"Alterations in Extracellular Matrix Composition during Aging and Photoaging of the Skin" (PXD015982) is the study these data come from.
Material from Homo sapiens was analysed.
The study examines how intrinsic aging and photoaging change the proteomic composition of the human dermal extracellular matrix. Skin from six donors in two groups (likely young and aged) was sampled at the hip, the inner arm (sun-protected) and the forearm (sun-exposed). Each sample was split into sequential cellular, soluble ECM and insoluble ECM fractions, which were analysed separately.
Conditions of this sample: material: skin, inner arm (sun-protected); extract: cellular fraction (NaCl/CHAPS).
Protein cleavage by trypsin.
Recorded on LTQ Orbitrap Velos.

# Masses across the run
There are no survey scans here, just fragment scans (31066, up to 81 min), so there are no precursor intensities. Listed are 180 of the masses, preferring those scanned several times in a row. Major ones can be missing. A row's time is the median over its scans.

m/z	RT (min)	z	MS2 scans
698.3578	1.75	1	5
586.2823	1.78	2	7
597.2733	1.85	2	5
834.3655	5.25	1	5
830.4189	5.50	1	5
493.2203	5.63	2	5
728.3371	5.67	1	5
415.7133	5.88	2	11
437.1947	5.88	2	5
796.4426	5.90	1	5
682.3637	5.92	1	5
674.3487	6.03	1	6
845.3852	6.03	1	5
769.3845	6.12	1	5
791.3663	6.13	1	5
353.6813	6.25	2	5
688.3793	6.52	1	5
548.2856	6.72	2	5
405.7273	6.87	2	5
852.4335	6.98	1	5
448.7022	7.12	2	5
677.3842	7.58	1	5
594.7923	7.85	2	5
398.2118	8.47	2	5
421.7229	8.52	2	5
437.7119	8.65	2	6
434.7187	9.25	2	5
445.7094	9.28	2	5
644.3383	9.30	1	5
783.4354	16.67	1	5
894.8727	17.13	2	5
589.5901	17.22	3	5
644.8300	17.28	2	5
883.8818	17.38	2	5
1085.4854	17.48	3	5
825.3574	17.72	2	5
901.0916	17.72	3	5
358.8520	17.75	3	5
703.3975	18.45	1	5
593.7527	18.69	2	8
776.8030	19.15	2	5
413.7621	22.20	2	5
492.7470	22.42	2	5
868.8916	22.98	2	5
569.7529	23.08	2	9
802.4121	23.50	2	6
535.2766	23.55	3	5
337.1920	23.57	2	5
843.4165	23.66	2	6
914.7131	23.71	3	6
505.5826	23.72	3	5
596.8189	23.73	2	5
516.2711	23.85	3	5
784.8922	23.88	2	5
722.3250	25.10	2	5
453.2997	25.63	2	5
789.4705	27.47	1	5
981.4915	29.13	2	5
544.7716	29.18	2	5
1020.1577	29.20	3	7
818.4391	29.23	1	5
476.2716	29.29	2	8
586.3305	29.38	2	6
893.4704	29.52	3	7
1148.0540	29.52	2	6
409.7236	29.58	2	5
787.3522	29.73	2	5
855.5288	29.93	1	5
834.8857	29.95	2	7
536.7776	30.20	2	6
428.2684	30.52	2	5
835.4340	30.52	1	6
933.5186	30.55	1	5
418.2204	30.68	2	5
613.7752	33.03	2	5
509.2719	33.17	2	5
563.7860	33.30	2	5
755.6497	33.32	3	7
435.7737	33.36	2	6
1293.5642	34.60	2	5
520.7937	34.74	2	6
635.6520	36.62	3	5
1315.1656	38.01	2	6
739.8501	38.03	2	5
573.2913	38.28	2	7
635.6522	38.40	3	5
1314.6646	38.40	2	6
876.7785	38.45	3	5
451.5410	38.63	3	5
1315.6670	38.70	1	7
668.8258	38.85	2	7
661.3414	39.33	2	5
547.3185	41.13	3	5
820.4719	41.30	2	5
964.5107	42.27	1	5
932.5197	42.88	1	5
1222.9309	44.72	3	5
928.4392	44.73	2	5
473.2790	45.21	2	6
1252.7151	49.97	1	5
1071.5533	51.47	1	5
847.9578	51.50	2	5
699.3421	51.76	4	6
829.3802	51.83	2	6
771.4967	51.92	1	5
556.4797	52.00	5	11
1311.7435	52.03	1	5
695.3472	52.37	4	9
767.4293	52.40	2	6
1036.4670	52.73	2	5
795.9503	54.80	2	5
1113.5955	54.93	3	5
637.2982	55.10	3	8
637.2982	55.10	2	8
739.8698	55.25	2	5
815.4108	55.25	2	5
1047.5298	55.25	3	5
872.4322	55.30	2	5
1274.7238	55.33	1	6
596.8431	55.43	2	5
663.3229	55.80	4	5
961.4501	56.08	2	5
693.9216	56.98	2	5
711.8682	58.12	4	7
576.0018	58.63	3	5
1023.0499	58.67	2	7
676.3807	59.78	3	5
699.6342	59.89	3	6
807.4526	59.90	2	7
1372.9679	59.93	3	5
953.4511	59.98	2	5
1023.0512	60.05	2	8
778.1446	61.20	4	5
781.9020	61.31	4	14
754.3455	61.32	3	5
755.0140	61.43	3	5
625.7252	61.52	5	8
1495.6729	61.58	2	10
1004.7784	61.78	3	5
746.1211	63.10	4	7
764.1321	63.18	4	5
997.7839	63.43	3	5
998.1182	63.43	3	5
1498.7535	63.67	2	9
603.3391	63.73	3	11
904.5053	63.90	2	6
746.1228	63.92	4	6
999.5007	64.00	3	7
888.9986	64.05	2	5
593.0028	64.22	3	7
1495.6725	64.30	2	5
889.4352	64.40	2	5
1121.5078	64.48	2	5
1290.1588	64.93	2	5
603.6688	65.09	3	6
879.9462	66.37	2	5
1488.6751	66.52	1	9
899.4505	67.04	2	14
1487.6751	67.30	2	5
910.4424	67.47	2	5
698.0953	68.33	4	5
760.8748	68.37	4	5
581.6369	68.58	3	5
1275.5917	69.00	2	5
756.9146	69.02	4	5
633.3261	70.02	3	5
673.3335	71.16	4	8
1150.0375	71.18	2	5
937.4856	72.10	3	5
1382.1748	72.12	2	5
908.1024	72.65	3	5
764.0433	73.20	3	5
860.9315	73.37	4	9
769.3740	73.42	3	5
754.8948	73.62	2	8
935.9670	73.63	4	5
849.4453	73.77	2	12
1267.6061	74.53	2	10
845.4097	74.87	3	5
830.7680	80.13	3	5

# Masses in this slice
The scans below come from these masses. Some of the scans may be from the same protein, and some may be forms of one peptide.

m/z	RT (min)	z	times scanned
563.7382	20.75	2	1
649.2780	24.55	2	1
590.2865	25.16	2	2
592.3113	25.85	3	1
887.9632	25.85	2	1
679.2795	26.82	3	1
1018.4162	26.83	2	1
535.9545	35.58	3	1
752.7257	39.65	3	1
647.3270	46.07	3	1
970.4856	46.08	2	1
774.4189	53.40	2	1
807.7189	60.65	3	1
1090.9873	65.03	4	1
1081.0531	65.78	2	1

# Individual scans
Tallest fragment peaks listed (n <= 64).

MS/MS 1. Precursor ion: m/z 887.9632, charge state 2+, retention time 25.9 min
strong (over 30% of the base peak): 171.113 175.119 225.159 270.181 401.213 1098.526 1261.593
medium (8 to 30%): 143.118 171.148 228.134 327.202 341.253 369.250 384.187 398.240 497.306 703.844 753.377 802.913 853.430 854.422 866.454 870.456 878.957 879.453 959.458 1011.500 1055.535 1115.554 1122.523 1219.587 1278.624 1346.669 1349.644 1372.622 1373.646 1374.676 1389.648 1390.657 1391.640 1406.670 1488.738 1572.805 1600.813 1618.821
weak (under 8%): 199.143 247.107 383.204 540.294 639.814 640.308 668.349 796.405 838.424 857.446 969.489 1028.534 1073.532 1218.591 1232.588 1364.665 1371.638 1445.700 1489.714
Identified fragments: y1 +R (175.12), y3 +PE (401.21), y7 (870.46), y9 +GT (1028.53), y10 +S (1115.55), y11 +Y (1278.62), y11^2 (639.81), y12 +Q (1406.67), y12^2 (703.84), y13^2 +V (753.38), y14^2 +V (802.91), y15^2 +A (838.42), b2 +VA (171.11), b3 +V (270.18), b4 +V (369.25), b5 +Q (497.31), b12 (1218.59), b15 +RPE (1600.81), y3-18 (383.20), y3-17 (384.19), y4-17 (540.29), y5-17 (668.35), y6-17 (796.41), y7-17 (853.43), y9-17 (1011.50), y10-17 (1098.53), y11-17 (1261.59), y12-17 (1389.65), y13-17 (1488.74), b11-17 (1073.53), a2 (143.12), a4 (341.25), a15 (1572.81), p-18^2 (878.96), p-17^2 (879.45), int VV-28 (171.15), int VV (199.14), int VQ (228.13), int VVQ (327.20), int AVVQ (398.24), y12-17 isotope (1390.66)
Call: VAVVQYSGTGQQRPER, probability 99%
From: Collagen alpha-1(VI) chain (COL6A1, P12109)

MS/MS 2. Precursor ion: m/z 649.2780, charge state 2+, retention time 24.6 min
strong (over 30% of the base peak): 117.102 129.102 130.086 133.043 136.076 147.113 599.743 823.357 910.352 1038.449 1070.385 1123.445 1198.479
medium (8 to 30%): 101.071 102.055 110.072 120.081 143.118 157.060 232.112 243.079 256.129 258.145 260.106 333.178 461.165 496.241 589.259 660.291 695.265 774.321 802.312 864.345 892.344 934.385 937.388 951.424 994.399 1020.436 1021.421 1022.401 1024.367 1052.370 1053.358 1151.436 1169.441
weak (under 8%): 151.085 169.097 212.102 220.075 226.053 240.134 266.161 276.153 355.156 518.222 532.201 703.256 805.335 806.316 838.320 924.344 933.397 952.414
Identified fragments: nothing assigned
Call: unidentified

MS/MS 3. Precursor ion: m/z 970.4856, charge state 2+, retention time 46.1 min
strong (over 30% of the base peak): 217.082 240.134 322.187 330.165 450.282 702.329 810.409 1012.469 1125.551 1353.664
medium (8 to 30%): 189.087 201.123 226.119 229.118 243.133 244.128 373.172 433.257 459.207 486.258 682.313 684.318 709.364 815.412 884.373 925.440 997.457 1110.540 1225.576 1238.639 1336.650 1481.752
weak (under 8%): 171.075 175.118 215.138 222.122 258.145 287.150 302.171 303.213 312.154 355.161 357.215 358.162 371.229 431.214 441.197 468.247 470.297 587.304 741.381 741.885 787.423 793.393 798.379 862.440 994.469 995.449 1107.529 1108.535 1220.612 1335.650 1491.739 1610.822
Identified fragments: y2 +RK (303.21), y3 +F (450.28), y6 +SGD (709.36), y7 +T (810.41), y8 +D (925.44), y9 +S (1012.47), y10 +I (1125.55), y11 +I (1238.64), y12 +D (1353.66), y13 +K (1481.75), y13^2 (741.38), y15^2 +LE (862.44), b2 +TD (217.08), b3 +L (330.17), b4 +E (459.21), b5 +K (587.30), b6 +D (702.33), b7 +I (815.41), y3-17 (433.26), y9-17 (995.45), y10-17 (1108.54), y12-18 (1335.65), y12-17 (1336.65), b3-18 (312.15), b4-18 (441.20), b6-18 (684.32), b7-17 (798.38), a2 (189.09), a3 (302.17), a4 (431.21), a7 (787.42), int IS (201.12), int LE-28 (215.14), int DL (229.12), int EK-18 (240.13), int LE (243.13), int KD (244.13), int EK (258.15), int EKD-18 (355.16), int KDI (357.22), int DLE (358.16), int LEK (371.23), int EKD (373.17), int KDII (470.30), int DLEK (486.26), y13^2 isotope (741.89)
Call: TDLEKDIISDTSGDFRK, probability 99%
From: Annexin A2 (ANXA2, P07355) (or a close relative)

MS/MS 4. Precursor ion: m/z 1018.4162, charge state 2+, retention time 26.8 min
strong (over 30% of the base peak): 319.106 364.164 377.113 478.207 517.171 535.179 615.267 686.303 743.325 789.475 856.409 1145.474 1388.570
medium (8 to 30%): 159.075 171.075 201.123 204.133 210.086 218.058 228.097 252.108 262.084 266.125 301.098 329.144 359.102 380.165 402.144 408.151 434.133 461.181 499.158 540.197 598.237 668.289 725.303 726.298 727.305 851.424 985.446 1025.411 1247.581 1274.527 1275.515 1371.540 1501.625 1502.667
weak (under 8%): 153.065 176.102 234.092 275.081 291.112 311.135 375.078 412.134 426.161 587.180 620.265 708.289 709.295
Identified fragments: y2 +GK (204.13), y3 +C(+57.02) (364.16), y4 +N (478.21), y5 +H (615.27), y6 +A (686.30), y7 +G (743.33), y8 +I (856.41), y9 +E (985.45), y10 +C(+57.02) (1145.47), y11 +E (1274.53), y12 +N (1388.57), y13 +I (1501.63), b2 +TG (159.08), b3 +C(+57.02) (319.11), b5 +TD (535.18), y4-17 (461.18), y5-17 (598.24), y7-17 (726.30), y12-17 (1371.54), b3-18 (301.10), b4-18 (402.14), b5-18 (517.17), b11-18 (1275.52), a3 (291.11), int GC(+57.02) (218.06), int C(+57.02)T-28 (234.09), int HN (252.11), int C(+57.02)T (262.08), int GAH (266.13), int NC(+57.02) (275.08), int C(+57.02)TD-18 (359.10), int C(+57.02)TD (377.11), int GAHN (380.17), int GC(+57.02)TD (434.13)
Call: TGC(+57.02)TDINEC(+57.02)EIGAHNC(+57.02)GK, probability 99%
From: Fibrillin-1 (FBN1, P35555)

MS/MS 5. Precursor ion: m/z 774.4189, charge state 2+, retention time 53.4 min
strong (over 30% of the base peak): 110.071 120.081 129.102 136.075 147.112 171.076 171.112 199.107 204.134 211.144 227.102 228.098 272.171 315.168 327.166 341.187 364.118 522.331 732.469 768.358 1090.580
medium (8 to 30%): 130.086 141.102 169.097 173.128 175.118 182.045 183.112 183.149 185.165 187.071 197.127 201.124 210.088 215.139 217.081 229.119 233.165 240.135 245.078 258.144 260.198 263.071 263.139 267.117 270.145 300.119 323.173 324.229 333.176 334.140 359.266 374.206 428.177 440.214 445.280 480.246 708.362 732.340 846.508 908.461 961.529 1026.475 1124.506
Identified fragments: y1 +K (147.11), y2 +L (260.20), y3 +V (359.27), y4 +Y (522.33), y6 +PL (732.47), y7 +N (846.51), y8 +D (961.53), y9 +E (1090.58), b2 +IG (171.11), b3 +S (258.14), y1-18 (129.10), y1-17 (130.09), b3-18 (240.14), b4-18 (341.19), int PLY (374.21), int DNPL (440.21), imm Y (136.08)
Call: IGSTVEDNPLYVLK, probability 99%
From: Mast cell carboxypeptidase A (CPA3, P15088)

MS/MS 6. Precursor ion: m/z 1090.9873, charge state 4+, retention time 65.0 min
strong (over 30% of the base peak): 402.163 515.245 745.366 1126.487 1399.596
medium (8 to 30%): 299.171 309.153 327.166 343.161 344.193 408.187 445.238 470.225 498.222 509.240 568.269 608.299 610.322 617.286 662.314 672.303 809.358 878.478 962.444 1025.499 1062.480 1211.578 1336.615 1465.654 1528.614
Identified fragments: y4 (408.19), y5 +T (509.24), y6 +Y (672.30), y7 +H (809.36), y10 +TTD (1126.49), y12 +C(+57.02)L (1399.60), b4 (402.16), b5 +L (515.25), b6 +F (662.31), y4-64 (344.19), y5-64 (445.24), y6-64 (608.30), y7-64 (745.37), y10-64 (1062.48), b5-17 (498.22), int ANL (299.17), int PQT-18 (309.15), int PQT (327.17), int NVE (343.16)
Call: DTANLFPQTSLTLHM(+15.99)WPDTEGTFNVEC(+57.02)LTTDHYTGGM(+15.99)K, probability 90%
From: Ceruloplasmin (CP, P00450)

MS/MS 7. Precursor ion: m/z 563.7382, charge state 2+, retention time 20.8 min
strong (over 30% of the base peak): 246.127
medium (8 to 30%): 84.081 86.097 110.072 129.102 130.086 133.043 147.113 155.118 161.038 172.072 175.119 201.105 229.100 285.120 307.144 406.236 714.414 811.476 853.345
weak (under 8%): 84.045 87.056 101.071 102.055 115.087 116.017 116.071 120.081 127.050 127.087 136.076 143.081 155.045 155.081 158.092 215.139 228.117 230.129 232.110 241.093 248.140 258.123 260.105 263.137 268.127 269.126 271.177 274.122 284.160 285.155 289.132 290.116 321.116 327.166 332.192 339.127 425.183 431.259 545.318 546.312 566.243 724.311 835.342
Identified fragments: y1 +K (147.11), y2 +C(+57.02) (307.14), y4 +C(+57.02)V (566.24), y6 +GT (724.31), b2 +C(+57.02)I (274.12), y1-18 (129.10), y1-17 (130.09), y2-18 (289.13), y2-17 (290.12), y7-18 (835.34), a1 (133.04), a2 (246.13), int C(+57.02)V-28 (232.11), int C(+57.02)V (260.11), imm E-18 (84.05), imm K-17 (84.08), imm L/I (86.10), imm E (102.06)
Call: C(+57.02)IEGTC(+57.02)VC(+57.02)K, probability 99%
From: Complement factor I (CFI, P05156)

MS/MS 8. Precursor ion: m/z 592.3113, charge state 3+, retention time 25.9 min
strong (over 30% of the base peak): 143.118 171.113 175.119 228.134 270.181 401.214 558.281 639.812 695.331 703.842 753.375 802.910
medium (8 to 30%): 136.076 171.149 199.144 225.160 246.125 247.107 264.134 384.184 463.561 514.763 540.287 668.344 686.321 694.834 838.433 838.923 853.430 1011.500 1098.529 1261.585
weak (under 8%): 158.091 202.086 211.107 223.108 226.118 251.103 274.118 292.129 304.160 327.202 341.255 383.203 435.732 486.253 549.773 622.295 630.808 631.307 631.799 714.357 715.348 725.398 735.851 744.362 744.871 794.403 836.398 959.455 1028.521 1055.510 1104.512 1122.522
Same neutral mass as scan 1, in a different charge state and at about the same time. Recurring here: that scan's y1, y3, y9, y11^2, y12^2, y13^2, y14^2 and y15^2.
Identified fragments: y1 +R (175.12), y2 +E (304.16), y3 +P (401.21), y7^2 (435.73), y8^2 +T (486.25), y9 +G (1028.52), y9^2 (514.76), y10^2 +S (558.28), y11^2 +Y (639.81), y12^2 +Q (703.84), y13^2 +V (753.38), y14^2 +V (802.91), y15^2 +A (838.43), b2 +VA (171.11), b3 +V (270.18), y1-17 (158.09), y3-18 (383.20), y3-17 (384.18), y4-17 (540.29), y5-17 (668.34), y7-17 (853.43), y9-17 (1011.50), y10-17 (1098.53), y10-17^2 (549.77), y11-17 (1261.59), y11-18^2 (630.81), y12-18^2 (694.83), y12-17^2 (695.33), y14-17^2 (794.40), a2 (143.12), int VV-28 (171.15), int VV (199.14), int YS-28 (223.11), int VQ (228.13), int YS (251.10), int QY-28 (264.13), int QY (292.13), int VVQ (327.20), imm Y (136.08), y11-18^2 isotope (631.31)
Call: VAVVQYSGTGQQRPER, probability 99%
From: Collagen alpha-1(VI) chain (COL6A1, P12109)

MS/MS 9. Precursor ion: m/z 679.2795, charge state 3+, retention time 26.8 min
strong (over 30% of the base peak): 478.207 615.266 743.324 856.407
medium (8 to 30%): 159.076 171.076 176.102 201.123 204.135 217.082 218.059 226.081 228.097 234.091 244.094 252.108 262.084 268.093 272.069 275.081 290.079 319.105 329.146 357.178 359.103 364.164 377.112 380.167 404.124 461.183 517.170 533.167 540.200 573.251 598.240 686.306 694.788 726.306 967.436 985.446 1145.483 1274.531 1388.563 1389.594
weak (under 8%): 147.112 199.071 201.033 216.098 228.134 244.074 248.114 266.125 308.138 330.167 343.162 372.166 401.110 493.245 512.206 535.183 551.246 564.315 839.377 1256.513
The same neutral mass as scan 4, at another charge and at about the same time. Recurring here: that scan's y5, y6, y7, y8, y9, y10, y11 and y12.
Identified fragments: y1 +K (147.11), y2 +G (204.14), y3 +C(+57.02) (364.16), y4 +N (478.21), y5 +H (615.27), y5^2 (308.14), y6 +A (686.31), y7 +G (743.32), y7^2 (372.17), y8 +I (856.41), y9 +E (985.45), y10 +C(+57.02) (1145.48), y10^2 (573.25), y11 +E (1274.53), y12 +N (1388.56), y12^2 (694.79), b2 +TG (159.08), b3 +C(+57.02) (319.11), b5 +TD (535.18), y4-17 (461.18), y5-17 (598.24), y7-17 (726.31), y8-17 (839.38), y9-18 (967.44), y11-18 (1256.51), b5-18 (517.17), int TD-18 (199.07), int NE-28 (216.10), int TD (217.08), int GC(+57.02) (218.06), int NE-18 (226.08), int IN (228.13), int C(+57.02)T-28 (234.09), int C(+57.02)T-18 (244.07), int NE (244.09), int HN (252.11), int C(+57.02)T (262.08), int GAH (266.13), int EC(+57.02)-18 (272.07), int NC(+57.02) (275.08), int EC(+57.02) (290.08), int TDI (330.17), int DIN (343.16), int INE (357.18), int C(+57.02)TD-18 (359.10), int C(+57.02)TD (377.11), int GAHN (380.17), int NEC(+57.02) (404.12), int NEC(+57.02)E (533.17)
Call: TGC(+57.02)TDINEC(+57.02)EIGAHNC(+57.02)GK, probability 99%
From: Fibrillin-1 (FBN1, P35555)

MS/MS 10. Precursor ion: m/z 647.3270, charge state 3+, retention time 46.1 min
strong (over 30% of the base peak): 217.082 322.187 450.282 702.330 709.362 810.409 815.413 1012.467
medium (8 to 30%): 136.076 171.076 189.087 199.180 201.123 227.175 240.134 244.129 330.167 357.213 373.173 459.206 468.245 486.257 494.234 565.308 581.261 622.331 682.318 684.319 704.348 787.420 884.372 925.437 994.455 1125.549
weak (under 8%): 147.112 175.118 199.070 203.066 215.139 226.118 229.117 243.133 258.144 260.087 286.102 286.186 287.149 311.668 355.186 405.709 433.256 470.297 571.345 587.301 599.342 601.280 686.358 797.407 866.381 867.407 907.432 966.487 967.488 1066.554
Same neutral mass as scan 3, in a different charge state and at about the same time. Shared peaks include that scan's b6, b7, y3, y6, y7, y8, y9 and y10.
Identified fragments: y1 +K (147.11), y3 +FR (450.28), y4 +D (565.31), y5 +G (622.33), y5^2 (311.67), y6 +S (709.36), y6^2 (355.19), y7 +T (810.41), y7^2 (405.71), y8 +D (925.44), y9 +S (1012.47), y10 +I (1125.55), b2 +TD (217.08), b3 +L (330.17), b4 +E (459.21), b5 +K (587.30), b6 +D (702.33), b7 +I (815.41), y2-17 (286.19), y3-17 (433.26), y8-18 (907.43), y9-18 (994.46), b2-18 (199.07), b6-18 (684.32), b7-18 (797.41), a2 (189.09), a7 (787.42), int II-28 (199.18), int IS (201.12), int SD (203.07), int LE-28 (215.14), int II (227.18), int DL (229.12), int EK-18 (240.13), int LE (243.13), int KD (244.13), int EK (258.14), int SGD (260.09), int KDI (357.21), int EKD (373.17), int KDII (470.30), int DLEK (486.26)
Call: TDLEKDIISDTSGDFRK, probability 99%
From: Annexin A2 (ANXA2, P07355) (or a close relative)

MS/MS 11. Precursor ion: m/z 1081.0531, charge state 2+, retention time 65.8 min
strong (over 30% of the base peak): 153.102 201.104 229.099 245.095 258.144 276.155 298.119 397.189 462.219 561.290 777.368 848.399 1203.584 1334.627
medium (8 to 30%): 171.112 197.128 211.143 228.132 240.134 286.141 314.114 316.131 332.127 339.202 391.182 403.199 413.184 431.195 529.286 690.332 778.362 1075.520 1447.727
Identified fragments: y2 +EK (276.16), y3 +D (391.18), y4 +A (462.22), y5 +V (561.29), y6 +E (690.33), y7 +S (777.37), y8 +A (848.40), y10 +NI (1075.52), y12 +GA (1203.58), y13 +M (1334.63), y14 +L (1447.73), b2 +LG (171.11), y2-18 (258.14), b2-18 (153.10), int IP (211.14), int NI (228.13), int PM(+15.99) (245.10), int VAD (286.14), int PM(+15.99)S (332.13), int PM(+15.99)SV (431.20)
Call: LGIPM(+15.99)SVLMGANIASEVADEK, probability 90%
From: Glycerol-3-phosphate dehydrogenase [NAD(+)], cytoplasmic (GPD1, P21695)

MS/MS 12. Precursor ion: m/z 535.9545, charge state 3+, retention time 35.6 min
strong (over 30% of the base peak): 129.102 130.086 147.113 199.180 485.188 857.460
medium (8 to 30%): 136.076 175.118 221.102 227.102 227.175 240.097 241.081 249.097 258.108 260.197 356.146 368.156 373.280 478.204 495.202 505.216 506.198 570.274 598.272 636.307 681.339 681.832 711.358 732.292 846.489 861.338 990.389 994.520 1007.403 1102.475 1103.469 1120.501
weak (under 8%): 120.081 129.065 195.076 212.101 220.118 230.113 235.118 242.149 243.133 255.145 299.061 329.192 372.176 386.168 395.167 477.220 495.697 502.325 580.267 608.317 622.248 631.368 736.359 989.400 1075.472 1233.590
Identified fragments: y1 +K (147.11), y2 +I (260.20), y3 +L (373.28), y4 +E (502.33), y5 +E (631.37), y7 +PE (857.46), y8 +H (994.52), b2 +LI (227.18), y1-18 (129.10), y1-17 (130.09), y11-18^2 (681.34), y11-17^2 (681.83), a2 (199.18), int PEE (356.15), int QEQ-18 (368.16), int EEL (372.18), int QEQ (386.17), int EQH (395.17), int PEEE (485.19), int PEEEL (598.27), int PEEELI (711.36)
Call: LIQEQHPEEELIK, probability 99%
From: Spectrin alpha chain, non-erythrocytic 1 (SPTAN1, Q13813)

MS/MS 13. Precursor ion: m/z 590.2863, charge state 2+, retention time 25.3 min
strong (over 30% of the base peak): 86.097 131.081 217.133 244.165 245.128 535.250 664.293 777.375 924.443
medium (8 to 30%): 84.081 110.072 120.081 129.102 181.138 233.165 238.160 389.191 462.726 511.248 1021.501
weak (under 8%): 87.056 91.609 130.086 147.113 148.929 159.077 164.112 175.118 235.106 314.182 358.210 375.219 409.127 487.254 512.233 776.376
Identified fragments: y1 +R(+6.02) (181.14), y2 +G (238.16), y3 +H (375.22), y4 +C(+57.02) (535.25), y5 +E (664.29), y6 +I (777.38), y6^2 (389.19), y7 +F (924.44), y7^2 (462.73), y8 +P (1021.50), y8^2 (511.25), b2 +SA (159.08), y1-17 (164.11), a2 (131.08), int PF-28 (217.13), int PF (245.13), int PFI (358.21), int PFIE (487.25), imm L/I (86.10), imm H (110.07), imm F (120.08)
Call: SAPFIEC(+57.02)HGR(+6.02), probability 99%
From: Collagen alpha-1(IV) chain (COL4A1, P02462) (or a close relative)

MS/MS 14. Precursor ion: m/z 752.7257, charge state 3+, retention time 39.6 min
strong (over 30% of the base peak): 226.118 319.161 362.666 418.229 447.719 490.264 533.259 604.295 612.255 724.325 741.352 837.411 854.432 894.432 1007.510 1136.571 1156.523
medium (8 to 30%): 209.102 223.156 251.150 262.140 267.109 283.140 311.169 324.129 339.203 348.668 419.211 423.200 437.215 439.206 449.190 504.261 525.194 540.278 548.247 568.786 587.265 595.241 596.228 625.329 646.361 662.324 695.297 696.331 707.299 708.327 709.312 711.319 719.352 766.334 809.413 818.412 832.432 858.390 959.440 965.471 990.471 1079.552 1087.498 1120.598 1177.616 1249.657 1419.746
Identified fragments: y2 +DK (262.14), y3 +G (319.16), y4 +V (418.23), y5 +D (533.26), y6 +A (604.30), y7 +H (741.35), y8 +L (854.43), y10 +PQ (1079.55), y10^2 (540.28), y11 +G (1136.57), y11^2 (568.79), y12 +L (1249.66), y12^2 (625.33), y14 +GI (1419.75), b5 (587.27), b6 +H (724.33), b6^2 (362.67), b7 +L (837.41), b7^2 (419.21), b8 +G (894.43), b8^2 (447.72), b9 +I (1007.51), b9^2 (504.26), b10 +L (1120.60), b11 +G (1177.62), y9-17 (965.47), b3-18 (311.17), b6-17 (707.30), b8-17^2 (439.21), a6 (696.33), a7 (809.41), int HA (209.10), int HL-28 (223.16), int PQ (226.12), int HL (251.15), int EH (267.11), int GPQ (283.14), int HAD (324.13), int PQL (339.20), int HADV (423.20), int EHLG (437.22), int EEEH (525.19), int PQLHAD (662.32)
Call: KAEEEHLGILGPQLHADVGDK, probability 99%
From: Ceruloplasmin (CP, P00450)

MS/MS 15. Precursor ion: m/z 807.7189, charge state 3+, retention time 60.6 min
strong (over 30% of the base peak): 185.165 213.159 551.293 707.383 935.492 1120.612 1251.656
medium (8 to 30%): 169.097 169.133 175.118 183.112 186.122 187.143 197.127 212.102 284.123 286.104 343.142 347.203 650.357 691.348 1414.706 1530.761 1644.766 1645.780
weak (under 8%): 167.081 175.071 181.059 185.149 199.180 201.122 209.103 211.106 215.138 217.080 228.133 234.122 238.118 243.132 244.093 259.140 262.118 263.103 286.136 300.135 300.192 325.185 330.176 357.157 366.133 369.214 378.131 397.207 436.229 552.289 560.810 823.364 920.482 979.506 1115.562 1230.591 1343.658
Identified fragments: y1 +R (175.12), y3 +AT (347.20), y5 +GF (551.29), y6 +V (650.36), y7 +G (707.38), y9 +EV (935.49), y10 +K(+57.02) (1120.61), y10^2 (560.81), y11 +M (1251.66), y12 +Y (1414.71), y14 +DD (1644.77), b2 +LV (213.16), b3 +S (300.19), y2-17 (259.14), y3-17 (330.18), y10-17^2 (552.29), b4-18 (369.21), a2 (185.17), int SS (175.07), int SE (217.08), int NF-28 (234.12), int EN (244.09), int NF (262.12), int FD (263.10), int FDD (378.13)
Call: LVSSENFDDYMK(+57.02)EVGVGFATR, probability 90%
From: Fatty acid-binding protein, adipocyte (FABP4, P15090)

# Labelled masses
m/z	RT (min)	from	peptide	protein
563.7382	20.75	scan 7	C(+57.02)IEGTC(+57.02)VC(+57.02)K	CFI
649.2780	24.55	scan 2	not assigned	-
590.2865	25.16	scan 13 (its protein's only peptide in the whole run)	SAPFIEC(+57.02)HGR(+6.02)	COL4A1 (or a close relative) (rests on one peptide)
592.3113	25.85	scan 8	VAVVQYSGTGQQRPER	COL6A1
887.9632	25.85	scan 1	VAVVQYSGTGQQRPER	COL6A1
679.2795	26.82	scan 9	TGC(+57.02)TDINEC(+57.02)EIGAHNC(+57.02)GK	FBN1
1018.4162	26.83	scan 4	TGC(+57.02)TDINEC(+57.02)EIGAHNC(+57.02)GK	FBN1
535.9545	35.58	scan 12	LIQEQHPEEELIK	SPTAN1
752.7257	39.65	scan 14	KAEEEHLGILGPQLHADVGDK	CP
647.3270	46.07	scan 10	TDLEKDIISDTSGDFRK	ANXA2 (or a close relative)
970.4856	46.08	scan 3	TDLEKDIISDTSGDFRK	ANXA2 (or a close relative)
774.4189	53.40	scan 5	IGSTVEDNPLYVLK	CPA3
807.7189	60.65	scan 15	LVSSENFDDYMK(+57.02)EVGVGFATR	FABP4
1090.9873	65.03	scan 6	DTANLFPQTSLTLHM(+15.99)WPDTEGTFNVEC(+57.02)LTTDHYTGGM(+15.99)K	CP
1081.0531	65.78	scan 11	LGIPM(+15.99)SVLMGANIASEVADEK	GPD1

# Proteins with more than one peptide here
- Scans 6 and 14: 2 peptides of Ceruloplasmin (CP, P00450). These scans cover residues 673-710 and 799-819 of its 1065 residues.